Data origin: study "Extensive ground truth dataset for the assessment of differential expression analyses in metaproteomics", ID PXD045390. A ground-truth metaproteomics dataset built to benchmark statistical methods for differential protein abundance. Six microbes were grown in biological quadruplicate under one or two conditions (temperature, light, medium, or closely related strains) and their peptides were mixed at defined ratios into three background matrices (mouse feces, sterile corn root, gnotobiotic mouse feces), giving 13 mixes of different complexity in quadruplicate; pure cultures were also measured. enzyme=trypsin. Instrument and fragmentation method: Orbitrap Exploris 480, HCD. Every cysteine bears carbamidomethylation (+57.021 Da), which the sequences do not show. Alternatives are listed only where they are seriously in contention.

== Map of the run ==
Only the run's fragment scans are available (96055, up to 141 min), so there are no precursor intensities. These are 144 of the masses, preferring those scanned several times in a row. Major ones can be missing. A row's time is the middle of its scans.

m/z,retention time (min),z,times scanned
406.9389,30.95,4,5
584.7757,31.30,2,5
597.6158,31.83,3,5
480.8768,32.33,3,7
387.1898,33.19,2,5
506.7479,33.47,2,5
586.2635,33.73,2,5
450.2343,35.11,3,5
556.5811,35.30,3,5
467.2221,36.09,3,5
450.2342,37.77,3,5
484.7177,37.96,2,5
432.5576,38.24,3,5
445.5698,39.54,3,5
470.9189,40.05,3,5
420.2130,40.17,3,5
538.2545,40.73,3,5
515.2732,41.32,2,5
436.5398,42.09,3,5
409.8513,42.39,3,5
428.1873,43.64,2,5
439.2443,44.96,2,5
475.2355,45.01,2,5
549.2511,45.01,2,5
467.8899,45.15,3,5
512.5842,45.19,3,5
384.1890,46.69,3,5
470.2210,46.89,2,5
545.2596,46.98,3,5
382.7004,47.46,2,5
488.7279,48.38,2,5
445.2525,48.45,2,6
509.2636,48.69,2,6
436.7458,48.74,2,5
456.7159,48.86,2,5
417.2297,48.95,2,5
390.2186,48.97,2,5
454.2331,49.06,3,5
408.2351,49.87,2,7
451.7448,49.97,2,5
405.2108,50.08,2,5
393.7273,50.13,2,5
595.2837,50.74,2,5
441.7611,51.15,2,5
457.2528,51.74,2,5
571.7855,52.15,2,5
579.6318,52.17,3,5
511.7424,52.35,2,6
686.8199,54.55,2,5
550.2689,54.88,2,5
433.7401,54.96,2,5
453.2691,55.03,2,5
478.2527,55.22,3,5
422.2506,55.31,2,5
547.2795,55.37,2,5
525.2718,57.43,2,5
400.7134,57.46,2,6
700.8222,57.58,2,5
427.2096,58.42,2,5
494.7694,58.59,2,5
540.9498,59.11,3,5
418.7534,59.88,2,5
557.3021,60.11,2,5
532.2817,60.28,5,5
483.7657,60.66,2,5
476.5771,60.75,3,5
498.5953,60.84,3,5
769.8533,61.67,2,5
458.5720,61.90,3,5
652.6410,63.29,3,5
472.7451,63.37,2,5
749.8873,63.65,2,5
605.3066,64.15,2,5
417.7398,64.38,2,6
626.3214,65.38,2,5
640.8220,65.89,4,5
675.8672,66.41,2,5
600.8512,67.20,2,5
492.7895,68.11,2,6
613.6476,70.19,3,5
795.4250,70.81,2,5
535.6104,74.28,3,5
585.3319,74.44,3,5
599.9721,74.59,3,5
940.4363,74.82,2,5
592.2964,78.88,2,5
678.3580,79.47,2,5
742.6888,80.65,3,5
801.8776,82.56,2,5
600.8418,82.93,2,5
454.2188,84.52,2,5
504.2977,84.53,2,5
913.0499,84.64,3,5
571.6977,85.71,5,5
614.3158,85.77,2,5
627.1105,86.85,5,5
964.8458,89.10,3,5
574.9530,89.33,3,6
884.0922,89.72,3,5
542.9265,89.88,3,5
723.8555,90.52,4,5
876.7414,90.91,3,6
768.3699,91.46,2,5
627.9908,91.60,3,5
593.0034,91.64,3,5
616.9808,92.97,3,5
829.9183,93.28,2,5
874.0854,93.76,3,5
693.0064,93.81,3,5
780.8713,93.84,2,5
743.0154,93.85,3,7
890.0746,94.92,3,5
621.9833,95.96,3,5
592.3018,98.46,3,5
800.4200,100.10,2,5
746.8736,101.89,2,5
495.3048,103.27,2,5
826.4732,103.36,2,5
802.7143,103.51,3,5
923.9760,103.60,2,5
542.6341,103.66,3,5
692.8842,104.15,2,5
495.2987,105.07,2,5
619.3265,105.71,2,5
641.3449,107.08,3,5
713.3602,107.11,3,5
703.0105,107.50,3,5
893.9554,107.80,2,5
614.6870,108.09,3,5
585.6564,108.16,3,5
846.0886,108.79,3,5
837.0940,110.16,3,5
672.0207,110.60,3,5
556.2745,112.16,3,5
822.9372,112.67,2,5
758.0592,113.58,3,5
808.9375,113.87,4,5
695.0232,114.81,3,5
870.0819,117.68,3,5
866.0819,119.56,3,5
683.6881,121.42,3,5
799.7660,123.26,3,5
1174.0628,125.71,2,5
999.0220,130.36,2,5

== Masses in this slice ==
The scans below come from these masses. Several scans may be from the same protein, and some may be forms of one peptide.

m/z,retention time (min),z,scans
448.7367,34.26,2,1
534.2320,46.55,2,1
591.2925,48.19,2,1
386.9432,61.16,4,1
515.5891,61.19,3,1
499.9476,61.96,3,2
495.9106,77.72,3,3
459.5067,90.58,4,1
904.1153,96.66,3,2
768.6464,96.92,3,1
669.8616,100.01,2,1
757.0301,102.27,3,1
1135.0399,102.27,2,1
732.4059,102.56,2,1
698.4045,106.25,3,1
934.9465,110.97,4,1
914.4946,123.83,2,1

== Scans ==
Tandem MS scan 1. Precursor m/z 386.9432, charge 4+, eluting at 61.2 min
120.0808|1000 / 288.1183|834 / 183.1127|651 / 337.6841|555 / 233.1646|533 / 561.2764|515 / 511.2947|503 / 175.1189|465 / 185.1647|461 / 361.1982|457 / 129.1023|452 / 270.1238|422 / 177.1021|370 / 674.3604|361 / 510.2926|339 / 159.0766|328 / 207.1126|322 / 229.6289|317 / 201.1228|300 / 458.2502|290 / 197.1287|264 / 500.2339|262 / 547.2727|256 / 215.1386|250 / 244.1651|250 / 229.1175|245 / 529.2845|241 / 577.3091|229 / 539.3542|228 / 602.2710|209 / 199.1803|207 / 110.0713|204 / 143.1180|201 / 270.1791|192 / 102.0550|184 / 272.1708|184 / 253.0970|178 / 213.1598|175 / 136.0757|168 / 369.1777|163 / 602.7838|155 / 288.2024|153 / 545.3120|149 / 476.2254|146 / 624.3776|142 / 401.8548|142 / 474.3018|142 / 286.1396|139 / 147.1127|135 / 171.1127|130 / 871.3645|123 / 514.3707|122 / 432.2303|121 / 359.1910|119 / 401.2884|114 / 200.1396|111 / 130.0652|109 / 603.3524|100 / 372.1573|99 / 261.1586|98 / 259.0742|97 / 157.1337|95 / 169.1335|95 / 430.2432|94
Assignment: EVLGFKEEHDWR - 0.99
Ion assignments:
- 175.1189: y1 +R
- 361.1982: y2 +W
- 476.2254: y3 +D
- 871.3645: y6 +EEH
- 500.2339: y7++ +K
- 602.2710: y9++ +GF
- 401.8548: y9+++
- 229.1175: b2 +EV
- 102.0550: a1
- 201.1228: a2
- 270.1791: int. VLG
- 110.0713: imm(H)
- 120.0808: imm(F)

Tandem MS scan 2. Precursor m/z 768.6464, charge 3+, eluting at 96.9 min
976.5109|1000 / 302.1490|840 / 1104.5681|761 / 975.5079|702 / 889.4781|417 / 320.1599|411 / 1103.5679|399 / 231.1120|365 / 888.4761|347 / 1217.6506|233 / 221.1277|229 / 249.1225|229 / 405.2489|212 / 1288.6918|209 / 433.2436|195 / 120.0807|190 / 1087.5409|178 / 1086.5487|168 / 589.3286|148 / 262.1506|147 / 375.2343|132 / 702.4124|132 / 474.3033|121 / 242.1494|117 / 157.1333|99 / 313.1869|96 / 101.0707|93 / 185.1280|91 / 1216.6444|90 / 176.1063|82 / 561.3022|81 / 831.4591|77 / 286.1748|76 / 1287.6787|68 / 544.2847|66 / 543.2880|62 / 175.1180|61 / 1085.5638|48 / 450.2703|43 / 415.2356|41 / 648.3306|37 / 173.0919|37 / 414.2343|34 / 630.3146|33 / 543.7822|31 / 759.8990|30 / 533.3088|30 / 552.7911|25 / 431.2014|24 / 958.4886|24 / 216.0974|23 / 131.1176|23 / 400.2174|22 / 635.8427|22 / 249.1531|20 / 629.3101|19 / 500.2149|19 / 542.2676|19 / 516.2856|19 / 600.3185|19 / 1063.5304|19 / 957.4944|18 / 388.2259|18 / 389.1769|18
Assignment: no peptide assigned
Seems to contain ions of: FTALQSGEIDVLSR (2+), giving y1 175.1180, b2 249.1225, y2 262.1506, b3 320.1599, y3 375.2343, b4 433.2436, y4 474.3033, b5 561.3022, y5 589.3286, b6 648.3306, y6 702.4124, y7 831.4591, y8 888.4761, y9 975.5079, y10 1103.5679

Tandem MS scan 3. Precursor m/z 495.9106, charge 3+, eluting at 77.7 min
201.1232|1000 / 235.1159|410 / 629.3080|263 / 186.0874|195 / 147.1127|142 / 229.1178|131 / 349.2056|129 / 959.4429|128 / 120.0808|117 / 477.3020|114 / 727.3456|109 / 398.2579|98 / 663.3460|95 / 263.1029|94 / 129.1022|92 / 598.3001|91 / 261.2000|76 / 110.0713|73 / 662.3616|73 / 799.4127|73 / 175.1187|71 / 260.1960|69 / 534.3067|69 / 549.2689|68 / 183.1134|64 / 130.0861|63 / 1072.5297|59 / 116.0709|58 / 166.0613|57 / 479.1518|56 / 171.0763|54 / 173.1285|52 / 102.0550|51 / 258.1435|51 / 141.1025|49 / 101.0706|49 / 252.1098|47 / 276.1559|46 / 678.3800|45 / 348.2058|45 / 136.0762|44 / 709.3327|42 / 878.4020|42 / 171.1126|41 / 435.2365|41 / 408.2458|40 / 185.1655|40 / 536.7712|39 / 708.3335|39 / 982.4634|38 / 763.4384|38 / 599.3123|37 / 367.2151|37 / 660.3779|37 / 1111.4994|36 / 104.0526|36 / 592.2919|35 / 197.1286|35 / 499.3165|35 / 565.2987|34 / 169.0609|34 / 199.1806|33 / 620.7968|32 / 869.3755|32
Assignment: DLGQICHLCIEK - 0.99
Ion assignments:
- 147.1127: y1 +K
- 276.1559: y2 +E
- 549.2689: y4 +CI
- 662.3616: y5 +L
- 799.4127: y6 +H
- 959.4429: y7 +C
- 1072.5297: y8 +I
- 536.7712: y8++
- 629.3080: y10++ +GQ
- 229.1178: b2 +DL
- 129.1022: y1-H2O
- 130.0861: y1-NH3
- 620.7968: y10-NH3++
- 201.1232: a2
- 258.1435: a3
- 171.1126: int. LG
- 186.0874: int. GQ
- 101.0706: imm(Q)
- 102.0550: imm(E)
- 110.0713: imm(H)

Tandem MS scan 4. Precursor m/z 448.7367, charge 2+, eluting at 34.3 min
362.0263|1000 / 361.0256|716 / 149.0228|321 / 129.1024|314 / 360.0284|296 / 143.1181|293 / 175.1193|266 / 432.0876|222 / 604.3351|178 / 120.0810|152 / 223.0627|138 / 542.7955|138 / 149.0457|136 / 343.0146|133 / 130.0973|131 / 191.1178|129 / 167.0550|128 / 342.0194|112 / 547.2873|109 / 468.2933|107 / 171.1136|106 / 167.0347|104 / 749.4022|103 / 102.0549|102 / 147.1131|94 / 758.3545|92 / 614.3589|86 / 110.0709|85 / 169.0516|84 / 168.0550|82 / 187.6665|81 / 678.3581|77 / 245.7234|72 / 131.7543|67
Assignment: unidentified

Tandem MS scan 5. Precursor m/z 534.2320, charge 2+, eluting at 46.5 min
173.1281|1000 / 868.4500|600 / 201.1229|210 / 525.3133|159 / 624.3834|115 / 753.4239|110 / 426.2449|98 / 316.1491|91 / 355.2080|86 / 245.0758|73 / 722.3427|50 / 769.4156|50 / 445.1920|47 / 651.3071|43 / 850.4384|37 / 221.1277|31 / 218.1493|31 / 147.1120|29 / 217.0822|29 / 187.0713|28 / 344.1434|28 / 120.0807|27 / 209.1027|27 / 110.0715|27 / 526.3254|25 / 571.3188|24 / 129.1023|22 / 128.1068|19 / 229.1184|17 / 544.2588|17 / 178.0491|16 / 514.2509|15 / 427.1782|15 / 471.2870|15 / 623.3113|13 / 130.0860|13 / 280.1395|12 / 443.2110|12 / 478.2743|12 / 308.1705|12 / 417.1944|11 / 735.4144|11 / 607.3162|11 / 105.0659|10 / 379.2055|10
Assignment: no peptide assigned
Seems to contain ions of: SIDEVVAHAK (2+), giving y1 147.1120, b2 201.1229, y2 218.1493, b3 316.1491, y3 355.2080, y4 426.2449, b4 445.1920, y5 525.3133, b5 544.2588, y6 624.3834, y7 753.4239, y8 868.4500

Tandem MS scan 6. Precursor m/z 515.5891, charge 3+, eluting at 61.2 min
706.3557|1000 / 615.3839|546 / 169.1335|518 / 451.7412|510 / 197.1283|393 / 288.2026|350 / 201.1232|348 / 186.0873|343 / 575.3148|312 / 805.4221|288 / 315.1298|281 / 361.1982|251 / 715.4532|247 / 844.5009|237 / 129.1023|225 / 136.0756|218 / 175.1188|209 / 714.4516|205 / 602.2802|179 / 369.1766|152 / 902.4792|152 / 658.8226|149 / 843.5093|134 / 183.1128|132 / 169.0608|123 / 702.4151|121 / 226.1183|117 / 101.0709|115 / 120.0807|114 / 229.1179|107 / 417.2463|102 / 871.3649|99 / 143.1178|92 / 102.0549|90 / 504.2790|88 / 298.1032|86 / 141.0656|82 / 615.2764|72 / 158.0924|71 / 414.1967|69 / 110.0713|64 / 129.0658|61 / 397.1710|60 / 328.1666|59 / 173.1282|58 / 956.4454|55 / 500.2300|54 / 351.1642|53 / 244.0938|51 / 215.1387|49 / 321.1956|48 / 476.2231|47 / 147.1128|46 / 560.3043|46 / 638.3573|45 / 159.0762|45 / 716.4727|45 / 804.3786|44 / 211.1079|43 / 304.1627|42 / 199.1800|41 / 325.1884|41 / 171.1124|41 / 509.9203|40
The same neutral mass as scan 1, in a different charge state and at about the same time. Shared peaks include scan 1's b2, y1, y2, y3, y6, y7++ and y9++.
Assignment: EVLGFKEEHDWR - 0.99
Ion assignments:
- 175.1188: y1 +R
- 361.1982: y2 +W
- 476.2231: y3 +D
- 871.3649: y6 +EEH
- 500.2300: y7++ +K
- 602.2802: y9++ +GF
- 658.8226: y10++ +L
- 229.1179: b2 +EV
- 158.0924: y1-NH3
- 211.1079: b2-H2O
- 102.0549: a1
- 201.1232: a2
- 110.0713: imm(H)
- 120.0807: imm(F)
Another precursor seems to contribute: GAPVMATDLR (2+), giving b2 129.0658, b3 226.1183, y2 288.2026, b4 325.1884, y4 504.2790, y5 575.3148, y6 706.3557, y7 805.4221, y8 902.4792

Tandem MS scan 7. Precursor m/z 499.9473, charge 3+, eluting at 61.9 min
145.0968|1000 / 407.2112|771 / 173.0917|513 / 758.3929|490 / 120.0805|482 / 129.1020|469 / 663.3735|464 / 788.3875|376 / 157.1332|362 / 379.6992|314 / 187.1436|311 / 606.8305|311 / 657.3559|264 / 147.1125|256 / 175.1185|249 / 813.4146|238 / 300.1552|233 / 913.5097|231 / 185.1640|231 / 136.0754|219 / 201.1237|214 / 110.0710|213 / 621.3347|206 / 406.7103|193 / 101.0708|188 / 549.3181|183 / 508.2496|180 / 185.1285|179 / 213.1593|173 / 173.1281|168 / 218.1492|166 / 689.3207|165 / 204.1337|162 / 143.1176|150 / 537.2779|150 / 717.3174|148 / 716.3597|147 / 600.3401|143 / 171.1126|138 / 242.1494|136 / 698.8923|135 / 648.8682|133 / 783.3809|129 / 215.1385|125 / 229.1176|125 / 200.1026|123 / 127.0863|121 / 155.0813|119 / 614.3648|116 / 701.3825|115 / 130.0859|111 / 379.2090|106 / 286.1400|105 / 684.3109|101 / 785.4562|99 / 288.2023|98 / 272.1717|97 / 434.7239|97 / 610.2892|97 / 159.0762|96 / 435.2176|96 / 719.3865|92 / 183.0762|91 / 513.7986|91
Assignment: TALDALGAKPDQVAK - 0.99
Ion assignments:
- 147.1125: y1 +K
- 218.1492: y2 +A
- 657.3559: y6
- 785.4562: y7 +K
- 913.5097: y9 +GA
- 513.7986: y10++ +L
- 549.3181: y11++ +A
- 606.8305: y12++ +D
- 663.3735: y13++ +L
- 698.8923: y14++ +A
- 173.0917: b2 +TA
- 129.1020: y1-H2O
- 130.0859: y1-NH3
- 201.1237: y2-NH3
- 155.0813: b2-H2O
- 145.0968: a2
- 242.1494: int. ALG
- 300.1552: int. ALD
- 101.0708: imm(Q)

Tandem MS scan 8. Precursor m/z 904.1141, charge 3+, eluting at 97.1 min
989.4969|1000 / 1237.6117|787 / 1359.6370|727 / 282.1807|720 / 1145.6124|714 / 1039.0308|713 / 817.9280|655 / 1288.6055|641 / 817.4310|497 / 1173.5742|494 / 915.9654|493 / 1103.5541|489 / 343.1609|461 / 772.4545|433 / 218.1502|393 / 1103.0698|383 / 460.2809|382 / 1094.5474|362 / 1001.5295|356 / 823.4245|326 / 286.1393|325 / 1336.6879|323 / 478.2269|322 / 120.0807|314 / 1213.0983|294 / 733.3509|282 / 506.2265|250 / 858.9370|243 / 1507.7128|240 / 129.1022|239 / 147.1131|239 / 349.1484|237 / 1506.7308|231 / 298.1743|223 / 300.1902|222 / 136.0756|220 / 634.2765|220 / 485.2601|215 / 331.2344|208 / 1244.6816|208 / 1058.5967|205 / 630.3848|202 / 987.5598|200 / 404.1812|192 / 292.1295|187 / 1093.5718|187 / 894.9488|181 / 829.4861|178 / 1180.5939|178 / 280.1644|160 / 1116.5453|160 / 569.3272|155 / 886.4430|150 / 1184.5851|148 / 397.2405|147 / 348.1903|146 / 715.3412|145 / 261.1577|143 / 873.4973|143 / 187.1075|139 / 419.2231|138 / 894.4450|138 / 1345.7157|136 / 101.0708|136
Assignment: DGLGYQVFNAANDTVSANTPSKELAK - 0.99
Ion assignments:
- 147.1131: y1 +K
- 218.1502: y2 +A
- 331.2344: y3 +L
- 460.2809: y4 +E
- 772.4545: y7 +PSK
- 873.4973: y8 +T
- 987.5598: y9 +N
- 1058.5967: y10 +A
- 1145.6124: y11 +S
- 1244.6816: y12 +V
- 1345.7157: y13 +T
- 823.4245: y16++ +AND
- 858.9370: y17++ +A
- 915.9654: y18++ +N
- 989.4969: y19++ +F
- 1039.0308: y20++ +V
- 1103.0698: y21++ +Q
- 1184.5851: y22++ +Y
- 1213.0983: y23++ +G
- 286.1393: b3 +DGL
- 343.1609: b4 +G
- 506.2265: b5 +Y
- 634.2765: b6 +Q
- 733.3509: b7 +V
- 129.1022: y1-H2O
- 1094.5474: y21-NH3++
- 715.3412: b7-H2O
- 478.2269: a5
- 187.1075: int. VS
- 292.1295: int. YQ
- 349.1484: int. GYQ
- 101.0708: imm(Q)
- 120.0807: imm(F)
- 136.0756: imm(Y)

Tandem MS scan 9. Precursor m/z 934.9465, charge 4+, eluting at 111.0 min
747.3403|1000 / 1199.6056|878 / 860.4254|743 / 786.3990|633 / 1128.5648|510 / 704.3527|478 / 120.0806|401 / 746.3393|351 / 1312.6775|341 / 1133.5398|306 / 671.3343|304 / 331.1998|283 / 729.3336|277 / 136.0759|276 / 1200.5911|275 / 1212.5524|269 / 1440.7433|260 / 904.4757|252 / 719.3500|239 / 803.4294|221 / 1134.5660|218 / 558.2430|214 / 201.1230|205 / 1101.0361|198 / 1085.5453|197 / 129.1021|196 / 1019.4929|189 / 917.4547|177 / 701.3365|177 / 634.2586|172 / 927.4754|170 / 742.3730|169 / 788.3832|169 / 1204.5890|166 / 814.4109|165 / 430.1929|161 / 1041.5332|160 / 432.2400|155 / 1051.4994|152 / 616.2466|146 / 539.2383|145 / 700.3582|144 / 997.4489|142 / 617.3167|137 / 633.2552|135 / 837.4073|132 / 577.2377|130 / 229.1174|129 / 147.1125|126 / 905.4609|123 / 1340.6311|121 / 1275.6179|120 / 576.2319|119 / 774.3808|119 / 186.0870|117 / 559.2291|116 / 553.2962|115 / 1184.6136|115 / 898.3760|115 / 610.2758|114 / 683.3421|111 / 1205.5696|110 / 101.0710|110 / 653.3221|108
Assignment: DLGQ(deam)ICHLCIEKDGLGYQVFNAANDTVSANTPSK - 0.30; alternatively DLGQICHLCIEKDGLGYQ(deam)VFNAANDTVSANTPSK - 0.30; alternatively DLGQICHLCIEKDGLGYQVFNAANDTVSANTPSK isolated at M+1 - 0.15; alternatively DLGQICHLCIEKDGLGYQVFN(deam)AANDTVSANTPSK - 0.10
Ion assignments (first sequence):
- 147.1125: y1 +K
- 331.1998: y3 +PS
- 432.2400: y4 +T
- 617.3167: y6 +AN
- 704.3527: y7 +S
- 803.4294: y8 +V
- 904.4757: y9 +T
- 1019.4929: y10 +D
- 1133.5398: y11 +N
- 1204.5890: y12 +A
- 1275.6179: y13 +A
- 229.1174: b2 +DL
- 1051.4994: b18++
- 701.3365: b18+++
- 1101.0361: b19++ +V
- 129.1021: y1-H2O
- 786.3990: y8-NH3
- 201.1230: a2
- 430.1929: int. EKDG
- 101.0710: imm(Q)
- 120.0806: imm(F)
- 136.0759: imm(Y)

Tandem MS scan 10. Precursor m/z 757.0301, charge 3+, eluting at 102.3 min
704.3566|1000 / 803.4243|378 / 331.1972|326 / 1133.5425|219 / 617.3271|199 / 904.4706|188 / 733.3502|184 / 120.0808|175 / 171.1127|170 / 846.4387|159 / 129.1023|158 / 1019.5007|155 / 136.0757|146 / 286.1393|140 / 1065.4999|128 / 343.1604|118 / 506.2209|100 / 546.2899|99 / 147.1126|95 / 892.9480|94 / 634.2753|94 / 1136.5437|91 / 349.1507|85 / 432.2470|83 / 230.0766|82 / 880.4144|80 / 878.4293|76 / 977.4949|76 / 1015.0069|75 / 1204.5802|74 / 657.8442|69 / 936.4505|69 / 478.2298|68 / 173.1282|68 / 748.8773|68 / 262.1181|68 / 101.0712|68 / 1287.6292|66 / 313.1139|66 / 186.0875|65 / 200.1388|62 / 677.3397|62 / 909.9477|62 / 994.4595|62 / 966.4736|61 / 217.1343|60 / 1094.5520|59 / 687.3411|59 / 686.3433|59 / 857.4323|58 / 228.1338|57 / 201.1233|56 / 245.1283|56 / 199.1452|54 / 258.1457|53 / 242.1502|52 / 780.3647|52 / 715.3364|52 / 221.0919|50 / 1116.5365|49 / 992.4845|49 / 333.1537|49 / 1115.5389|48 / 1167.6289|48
Relative to scan 8, the neutral mass is about 441.25 Da lighter. The peaks in common include that scan's b3, b4, b5, b7 and y1. Moved by the same mass: that scan's y7 to 331.1972 (y3 here), y8 to 432.2470 (y4 here), y11 to 704.3566 (y7 here), y12 to 803.4243 (y8 here), y13 to 904.4706 (y9 here).
Assignment: DGLGYQVFNAANDTVSANTPSK - 0.99
Ion assignments:
- 147.1126: y1 +K
- 331.1972: y3 +PS
- 432.2470: y4 +T
- 546.2899: y5 +N
- 617.3271: y6 +A
- 704.3566: y7 +S
- 803.4243: y8 +V
- 904.4706: y9 +T
- 1019.5007: y10 +D
- 1133.5425: y11 +N
- 1204.5802: y12 +A
- 286.1393: b3 +DGL
- 343.1604: b4 +G
- 506.2209: b5 +Y
- 733.3502: b7 +QV
- 880.4144: b8 +F
- 994.4595: b9 +N
- 1065.4999: b10 +A
- 1136.5437: b11 +A
- 129.1023: y1-H2O
- 686.3433: y7-H2O
- 1115.5389: y11-H2O
- 715.3364: b7-H2O
- 258.1457: a3
- 478.2298: a5
- 966.4736: a9
- 171.1127: int. GL
- 173.1282: int. TV-CO
- 186.0875: int. NA
- 200.1388: int. QV-CO
- 201.1233: int. TV
- 221.0919: int. GY
- 228.1338: int. QV
- 230.0766: int. ND
- 262.1181: int. FN
- 333.1537: int. FNA
- 349.1507: int. GYQ
- 101.0712: imm(Q)
- 120.0808: imm(F)
- 136.0757: imm(Y)
- 1116.5365: y11-H2O M+1

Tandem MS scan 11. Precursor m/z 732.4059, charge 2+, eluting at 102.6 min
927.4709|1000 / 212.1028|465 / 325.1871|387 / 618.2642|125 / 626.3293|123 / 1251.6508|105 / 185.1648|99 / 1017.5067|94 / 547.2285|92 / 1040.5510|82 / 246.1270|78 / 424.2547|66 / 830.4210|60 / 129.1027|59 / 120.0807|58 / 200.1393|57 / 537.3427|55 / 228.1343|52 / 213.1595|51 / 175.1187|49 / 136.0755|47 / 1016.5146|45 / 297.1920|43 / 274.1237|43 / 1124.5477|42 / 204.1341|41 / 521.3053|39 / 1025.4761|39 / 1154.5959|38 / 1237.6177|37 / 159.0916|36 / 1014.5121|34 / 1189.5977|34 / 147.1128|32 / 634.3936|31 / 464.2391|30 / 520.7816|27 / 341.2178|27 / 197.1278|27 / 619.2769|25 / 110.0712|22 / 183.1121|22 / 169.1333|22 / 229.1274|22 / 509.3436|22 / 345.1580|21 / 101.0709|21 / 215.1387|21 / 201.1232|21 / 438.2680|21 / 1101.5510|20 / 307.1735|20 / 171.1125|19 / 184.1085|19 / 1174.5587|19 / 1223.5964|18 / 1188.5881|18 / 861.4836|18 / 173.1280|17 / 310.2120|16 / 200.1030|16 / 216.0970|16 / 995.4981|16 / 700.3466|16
Assignment: VLPNLPVIAPCDR - 0.99
Ion assignments:
- 175.1187: y1 +R
- 547.2285: y4 +PCD
- 618.2642: y5 +A
- 830.4210: y7 +VI
- 927.4709: y8 +P
- 464.2391: y8++
- 1040.5510: y9 +L
- 520.7816: y9++
- 1154.5959: y10 +N
- 1251.6508: y11 +P
- 626.3293: y11++
- 213.1595: b2 +VL
- 310.2120: b3 +P
- 424.2547: b4 +N
- 537.3427: b5 +L
- 634.3936: b6 +P
- 185.1648: a2
- 509.3436: a5
- 169.1333: int. PV-CO
- 184.1085: int. PN-CO
- 197.1278: int. PV
- 200.1393: int. NL-CO
- 212.1028: int. PN
- 228.1343: int. NL
- 325.1871: int. LPN
- 438.2680: int. LPNL
- 521.3053: int. PNLPV

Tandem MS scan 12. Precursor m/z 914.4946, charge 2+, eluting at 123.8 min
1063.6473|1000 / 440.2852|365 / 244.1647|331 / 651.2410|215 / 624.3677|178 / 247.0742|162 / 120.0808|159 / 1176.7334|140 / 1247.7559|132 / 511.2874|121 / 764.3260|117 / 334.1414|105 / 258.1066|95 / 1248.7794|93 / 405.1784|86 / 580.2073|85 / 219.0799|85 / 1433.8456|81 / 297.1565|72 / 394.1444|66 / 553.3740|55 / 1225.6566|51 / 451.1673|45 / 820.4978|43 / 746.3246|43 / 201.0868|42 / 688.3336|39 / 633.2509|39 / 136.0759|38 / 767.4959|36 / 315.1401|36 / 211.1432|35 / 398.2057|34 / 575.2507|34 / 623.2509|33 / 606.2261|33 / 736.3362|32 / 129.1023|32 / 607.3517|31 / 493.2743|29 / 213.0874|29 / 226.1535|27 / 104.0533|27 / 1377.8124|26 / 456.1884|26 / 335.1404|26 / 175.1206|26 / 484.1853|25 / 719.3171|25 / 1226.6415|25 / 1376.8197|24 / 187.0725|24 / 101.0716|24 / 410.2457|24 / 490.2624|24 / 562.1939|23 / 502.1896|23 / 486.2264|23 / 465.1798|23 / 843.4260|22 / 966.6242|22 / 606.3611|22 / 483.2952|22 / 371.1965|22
Assignment: DMFGEALPAQTLIPVPK isolated at M+1 - 0.99
Ion assignments:
- 244.1647: y2 +PK
- 440.2852: y4 +PV
- 553.3740: y5 +I
- 767.4959: y7 +TL
- 1063.6473: y10 +PAQ
- 1176.7334: y11 +L
- 1247.7559: y12 +A
- 1376.8197: y13 +E
- 1433.8456: y14 +G
- 247.0742: b2 +DM
- 394.1444: b3 +F
- 451.1673: b4 +G
- 580.2073: b5 +E
- 651.2410: b6 +A
- 764.3260: b7 +L
- 129.1023: y1-H2O
- 226.1535: y2-H2O
- 562.1939: b5-H2O
- 746.3246: b7-H2O
- 219.0799: a2
- 623.2509: a6
- 736.3362: a7
- 187.0725: int. GE
- 201.0868: int. EA
- 211.1432: int. LP
- 258.1066: int. GEA
- 297.1565: int. PAQ
- 334.1414: int. FGE
- 398.2057: int. PAQT
- 405.1784: int. FGEA
- 465.1798: int. MFGE
- 511.2874: int. PAQTL
- 624.3677: int. PAQTLI
- 101.0716: imm(Q)
- 104.0533: imm(M)
- 120.0808: imm(F)
- 1377.8124: y13 M+1

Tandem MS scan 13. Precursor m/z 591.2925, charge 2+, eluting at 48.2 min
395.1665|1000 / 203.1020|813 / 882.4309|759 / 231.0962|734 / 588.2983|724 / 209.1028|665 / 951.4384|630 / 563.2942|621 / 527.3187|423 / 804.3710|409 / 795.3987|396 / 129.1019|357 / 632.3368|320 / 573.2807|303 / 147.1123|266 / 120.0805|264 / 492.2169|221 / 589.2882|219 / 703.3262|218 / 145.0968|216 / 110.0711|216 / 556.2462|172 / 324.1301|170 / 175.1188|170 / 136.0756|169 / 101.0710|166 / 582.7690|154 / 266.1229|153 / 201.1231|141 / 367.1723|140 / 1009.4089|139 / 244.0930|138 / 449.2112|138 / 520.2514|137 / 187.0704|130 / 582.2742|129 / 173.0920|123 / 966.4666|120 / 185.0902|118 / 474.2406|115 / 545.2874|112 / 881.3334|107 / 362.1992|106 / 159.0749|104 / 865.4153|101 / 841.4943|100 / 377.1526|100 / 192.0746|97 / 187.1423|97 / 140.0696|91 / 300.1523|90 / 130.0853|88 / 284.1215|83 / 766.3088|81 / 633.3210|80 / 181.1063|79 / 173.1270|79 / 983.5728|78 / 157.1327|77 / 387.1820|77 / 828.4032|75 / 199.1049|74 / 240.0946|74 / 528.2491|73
Assignment: ADISYSNANVK - 0.99
Ion assignments:
- 147.1123: y1 +K
- 632.3368: y6
- 795.3987: y7 +Y
- 882.4309: y8 +S
- 187.0704: b2 +AD
- 300.1523: b3 +I
- 387.1820: b4 +S
- 129.1019: y1-H2O
- 130.0853: y1-NH3
- 865.4153: y8-NH3
- 159.0749: a2
- 582.7690: precursor-NH3++
- 136.0756: imm(Y)

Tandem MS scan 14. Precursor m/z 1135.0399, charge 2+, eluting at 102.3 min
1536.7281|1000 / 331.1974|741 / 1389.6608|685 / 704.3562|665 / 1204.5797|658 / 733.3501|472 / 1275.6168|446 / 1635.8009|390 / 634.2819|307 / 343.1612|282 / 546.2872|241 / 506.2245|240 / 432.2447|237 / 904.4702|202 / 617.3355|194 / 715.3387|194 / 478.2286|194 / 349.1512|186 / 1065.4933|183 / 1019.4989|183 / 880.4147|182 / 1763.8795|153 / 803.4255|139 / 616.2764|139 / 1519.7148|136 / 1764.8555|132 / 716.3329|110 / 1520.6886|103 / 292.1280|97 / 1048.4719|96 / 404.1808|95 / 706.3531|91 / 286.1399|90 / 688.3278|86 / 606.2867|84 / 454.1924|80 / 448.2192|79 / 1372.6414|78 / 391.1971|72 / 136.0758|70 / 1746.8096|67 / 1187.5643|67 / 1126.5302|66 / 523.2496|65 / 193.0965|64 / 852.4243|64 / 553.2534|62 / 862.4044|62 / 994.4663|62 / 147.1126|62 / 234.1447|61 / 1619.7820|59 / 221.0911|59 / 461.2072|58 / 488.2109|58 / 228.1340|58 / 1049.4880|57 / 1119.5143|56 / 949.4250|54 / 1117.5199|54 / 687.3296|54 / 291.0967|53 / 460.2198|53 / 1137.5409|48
The same neutral mass as scan 10, in a different charge state and at about the same time. Recurring here: that scan's y3, y4, y5, y7, y8, y9, y10 and y12.
Assignment: DGLGYQVFNAANDTVSANTPSK - 0.99
Ion assignments:
- 147.1126: y1 +K
- 234.1447: y2 +S
- 331.1974: y3 +P
- 432.2447: y4 +T
- 546.2872: y5 +N
- 704.3562: y7 +SA
- 803.4255: y8 +V
- 904.4702: y9 +T
- 1019.4989: y10 +D
- 1204.5797: y12 +AN
- 1275.6168: y13 +A
- 1389.6608: y14 +N
- 1536.7281: y15 +F
- 1635.8009: y16 +V
- 286.1399: b3 +DGL
- 343.1612: b4 +G
- 506.2245: b5 +Y
- 634.2819: b6 +Q
- 733.3501: b7 +V
- 880.4147: b8 +F
- 994.4663: b9 +N
- 1065.4933: b10 +A
- 687.3296: y7-NH3
- 1372.6414: y14-NH3
- 1519.7148: y15-NH3
- 488.2109: b5-H2O
- 616.2764: b6-H2O
- 715.3387: b7-H2O
- 862.4044: b8-H2O
- 1048.4719: b10-NH3
- 1119.5143: b11-NH3
- 478.2286: a5
- 606.2867: a6
- 852.4243: a8
- 1126.5302: precursor-NH3++
- 193.0965: int. GY-CO
- 221.0911: int. GY
- 228.1340: int. QV
- 292.1280: int. YQ
- 349.1512: int. GYQ
- 391.1971: int. YQV
- 448.2192: int. GYQV
- 136.0758: imm(Y)

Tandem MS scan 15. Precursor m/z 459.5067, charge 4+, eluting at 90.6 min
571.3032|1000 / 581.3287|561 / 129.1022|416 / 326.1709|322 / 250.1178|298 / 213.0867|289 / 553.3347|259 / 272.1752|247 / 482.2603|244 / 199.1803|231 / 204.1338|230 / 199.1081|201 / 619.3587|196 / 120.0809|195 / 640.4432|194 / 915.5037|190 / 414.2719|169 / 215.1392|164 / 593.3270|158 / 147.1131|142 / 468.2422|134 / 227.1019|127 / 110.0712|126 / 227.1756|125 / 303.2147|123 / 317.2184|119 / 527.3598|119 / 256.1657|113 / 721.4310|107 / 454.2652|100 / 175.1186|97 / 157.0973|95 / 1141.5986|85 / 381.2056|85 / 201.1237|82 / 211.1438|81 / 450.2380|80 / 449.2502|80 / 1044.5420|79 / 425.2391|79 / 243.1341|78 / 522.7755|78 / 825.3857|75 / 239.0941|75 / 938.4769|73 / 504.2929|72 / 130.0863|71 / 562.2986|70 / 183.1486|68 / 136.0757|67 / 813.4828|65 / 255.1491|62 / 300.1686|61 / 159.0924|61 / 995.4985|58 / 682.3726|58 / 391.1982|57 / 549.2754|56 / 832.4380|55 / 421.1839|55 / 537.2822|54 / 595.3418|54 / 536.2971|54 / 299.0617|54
Assignment: VGVPDLLPEGHKFELGK - 0.99
Ion assignments:
- 147.1131: y1 +K
- 204.1338: y2 +G
- 317.2184: y3 +L
- 593.3270: y5 +FE
- 721.4310: y6 +K
- 915.5037: y8 +GH
- 1044.5420: y9 +E
- 522.7755: y9++
- 1141.5986: y10 +P
- 571.3032: y10++
- 381.2056: y10+++
- 157.0973: b2 +VG
- 256.1657: b3 +V
- 468.2422: b5 +PD
- 581.3287: b6 +L
- 130.0863: y1-NH3
- 449.2502: y8-H2O++
- 562.2986: y10-H2O++
- 450.2380: b5-H2O
- 129.1022: a2
- 553.3347: a6
- 183.1486: int. LP-CO
- 199.1081: int. PE-CO
- 199.1803: int. LL-CO
- 211.1438: int. LP
- 213.0867: int. PD
- 215.1392: int. EL-CO
- 227.1019: int. PE
- 227.1756: int. LL
- 243.1341: int. EL
- 326.1709: int. PDL
- 421.1839: int. PEGH
- 425.2391: int. VPDL
- 549.2754: int. PEGHK
- 110.0712: imm(H)
- 120.0809: imm(F)

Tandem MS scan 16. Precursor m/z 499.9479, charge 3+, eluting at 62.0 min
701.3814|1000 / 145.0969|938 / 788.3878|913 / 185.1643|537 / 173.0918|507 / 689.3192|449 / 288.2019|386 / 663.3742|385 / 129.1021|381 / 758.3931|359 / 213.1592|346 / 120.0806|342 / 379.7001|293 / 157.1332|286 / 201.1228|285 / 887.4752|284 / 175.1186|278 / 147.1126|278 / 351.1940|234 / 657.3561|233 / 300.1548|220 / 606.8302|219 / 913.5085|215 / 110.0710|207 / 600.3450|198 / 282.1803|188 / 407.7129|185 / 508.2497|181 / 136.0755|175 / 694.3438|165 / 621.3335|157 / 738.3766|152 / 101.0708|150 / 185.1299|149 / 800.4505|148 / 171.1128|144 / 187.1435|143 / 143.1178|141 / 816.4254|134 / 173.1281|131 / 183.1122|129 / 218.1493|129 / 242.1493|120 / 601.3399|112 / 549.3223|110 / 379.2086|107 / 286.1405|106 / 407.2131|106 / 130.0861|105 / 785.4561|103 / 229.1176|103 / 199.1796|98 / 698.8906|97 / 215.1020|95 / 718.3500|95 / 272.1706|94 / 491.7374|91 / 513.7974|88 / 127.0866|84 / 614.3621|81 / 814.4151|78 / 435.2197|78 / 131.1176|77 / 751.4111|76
The same precursor as scan 7 and at about the same time. Shared peaks include that scan's y6, y7, y9, y10++, y11++, y12++, y13++ and y14++.
Assignment: TALDALGAKPDQVAK - 0.99
Ion assignments:
- 147.1126: y1 +K
- 218.1493: y2 +A
- 657.3561: y6
- 785.4561: y7 +K
- 913.5085: y9 +GA
- 513.7974: y10++ +L
- 549.3223: y11++ +A
- 606.8302: y12++ +D
- 663.3742: y13++ +L
- 698.8906: y14++ +A
- 173.0918: b2 +TA
- 129.1021: y1-H2O
- 130.0861: y1-NH3
- 201.1228: y2-NH3
- 145.0969: a2
- 242.1493: int. ALG
- 300.1548: int. ALD
- 101.0708: imm(Q)

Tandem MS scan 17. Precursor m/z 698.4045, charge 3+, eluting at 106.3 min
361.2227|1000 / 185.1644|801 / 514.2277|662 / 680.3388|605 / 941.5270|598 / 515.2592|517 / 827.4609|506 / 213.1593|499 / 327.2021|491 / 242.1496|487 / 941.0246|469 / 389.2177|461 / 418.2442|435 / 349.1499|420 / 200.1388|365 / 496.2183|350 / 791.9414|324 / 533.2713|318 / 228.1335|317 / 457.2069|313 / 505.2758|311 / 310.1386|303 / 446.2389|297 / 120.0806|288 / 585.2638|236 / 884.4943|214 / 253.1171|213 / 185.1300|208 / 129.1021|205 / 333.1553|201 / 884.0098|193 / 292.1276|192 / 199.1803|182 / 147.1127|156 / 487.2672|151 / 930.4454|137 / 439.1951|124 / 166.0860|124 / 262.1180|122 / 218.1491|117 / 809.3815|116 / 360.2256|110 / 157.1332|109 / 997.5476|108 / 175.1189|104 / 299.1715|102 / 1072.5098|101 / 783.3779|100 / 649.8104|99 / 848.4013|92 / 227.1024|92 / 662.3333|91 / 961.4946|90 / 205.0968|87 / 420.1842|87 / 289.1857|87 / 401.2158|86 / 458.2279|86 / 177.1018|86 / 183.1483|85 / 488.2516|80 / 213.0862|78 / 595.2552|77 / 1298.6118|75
Assignment: VLNLATVRPIDEDAIIAAAK - 0.90
Ion assignments:
- 147.1127: y1 +K
- 218.1491: y2 +A
- 289.1857: y3 +A
- 360.2256: y4 +A
- 791.9414: y15++
- 827.4609: y16++ +A
- 884.0098: y17++ +L
- 941.0246: y18++ +N
- 213.1593: b2 +VL
- 327.2021: b3 +N
- 129.1021: y1-H2O
- 200.1388: y2-H2O
- 185.1644: a2
- 299.1715: int. NLA
- 941.5270: y18++ M+1

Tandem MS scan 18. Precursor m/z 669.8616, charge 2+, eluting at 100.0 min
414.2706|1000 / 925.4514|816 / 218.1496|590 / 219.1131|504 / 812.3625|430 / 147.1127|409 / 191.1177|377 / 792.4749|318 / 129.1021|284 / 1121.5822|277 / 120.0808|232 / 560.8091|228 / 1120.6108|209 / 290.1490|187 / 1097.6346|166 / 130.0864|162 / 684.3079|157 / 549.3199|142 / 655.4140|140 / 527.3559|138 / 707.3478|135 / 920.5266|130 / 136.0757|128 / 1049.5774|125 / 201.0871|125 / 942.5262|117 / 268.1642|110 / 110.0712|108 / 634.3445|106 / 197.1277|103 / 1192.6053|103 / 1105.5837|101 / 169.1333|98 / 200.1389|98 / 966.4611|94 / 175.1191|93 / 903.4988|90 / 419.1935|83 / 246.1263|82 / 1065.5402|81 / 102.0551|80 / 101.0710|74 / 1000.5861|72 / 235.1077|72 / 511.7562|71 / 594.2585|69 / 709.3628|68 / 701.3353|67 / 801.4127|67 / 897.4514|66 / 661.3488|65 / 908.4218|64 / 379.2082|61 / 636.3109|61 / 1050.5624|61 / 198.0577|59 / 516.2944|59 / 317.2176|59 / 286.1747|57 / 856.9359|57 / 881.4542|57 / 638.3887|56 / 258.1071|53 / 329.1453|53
Assignment: unknown

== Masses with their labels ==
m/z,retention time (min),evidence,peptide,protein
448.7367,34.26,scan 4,unknown,-
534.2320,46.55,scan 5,unknown,-
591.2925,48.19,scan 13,ADISYSNANVK,Transketolase (Q1MFR6)
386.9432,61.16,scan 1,EVLGFKEEHDWR,Dehydratase/oxidoreductase (Q1MIF7)
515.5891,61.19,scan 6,EVLGFKEEHDWR,Dehydratase/oxidoreductase (Q1MIF7)
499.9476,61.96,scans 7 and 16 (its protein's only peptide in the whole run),TALDALGAKPDQVAK,Exported endoribonuclease family protein (Q1MKF5) (rests on one peptide)
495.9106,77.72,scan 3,DLGQICHLCIEK,Dehydratase/oxidoreductase (Q1MIF7)
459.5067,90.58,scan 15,VGVPDLLPEGHKFELGK,Transketolase (Q1MFR6)
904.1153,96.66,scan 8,DGLGYQVFNAANDTVSANTPSKELAK,Dehydratase/oxidoreductase (Q1MIF7)
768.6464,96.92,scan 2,unknown,-
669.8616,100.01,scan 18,unknown,-
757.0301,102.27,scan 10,DGLGYQVFNAANDTVSANTPSK,Dehydratase/oxidoreductase (Q1MIF7)
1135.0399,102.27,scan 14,DGLGYQVFNAANDTVSANTPSK,Dehydratase/oxidoreductase (Q1MIF7)
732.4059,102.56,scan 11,VLPNLPVIAPCDR,Transketolase (Q1MFR6)
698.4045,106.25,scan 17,VLNLATVRPIDEDAIIAAAK,Transketolase (Q1MFR6)
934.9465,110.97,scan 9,DLGQ(deam)ICHLCIEKDGLGYQVFNAANDTVSANTPSK (uncertain),Dehydratase/oxidoreductase (Q1MIF7)
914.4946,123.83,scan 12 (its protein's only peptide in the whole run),DMFGEALPAQTLIPVPK isolated at M+1,Exported endoribonuclease family protein (Q1MKF5) (rests on one peptide)

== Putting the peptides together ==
- Scans 1, 3, 6, 8, 9, 10 and 14: 5 peptides of Dehydratase/oxidoreductase (RL1758, Q1MIF7, Rhizobium johnstonii). These scans cover residues 218-255 and 281-292 of its 297 residues.
- Scans 7, 12 and 16: 2 peptides of Exported endoribonuclease family protein (RL1053, Q1MKF5, Rhizobium johnstonii). These scans cover residues 92-106 and 128-144 of its 161 residues.
- Scans 11, 13, 15 and 17: 4 peptides of Transketolase (RL2718, Q1MFR6, Rhizobium johnstonii). These scans cover residues 98-108, 136-148, 172-188 and 226-245 of its 318 residues.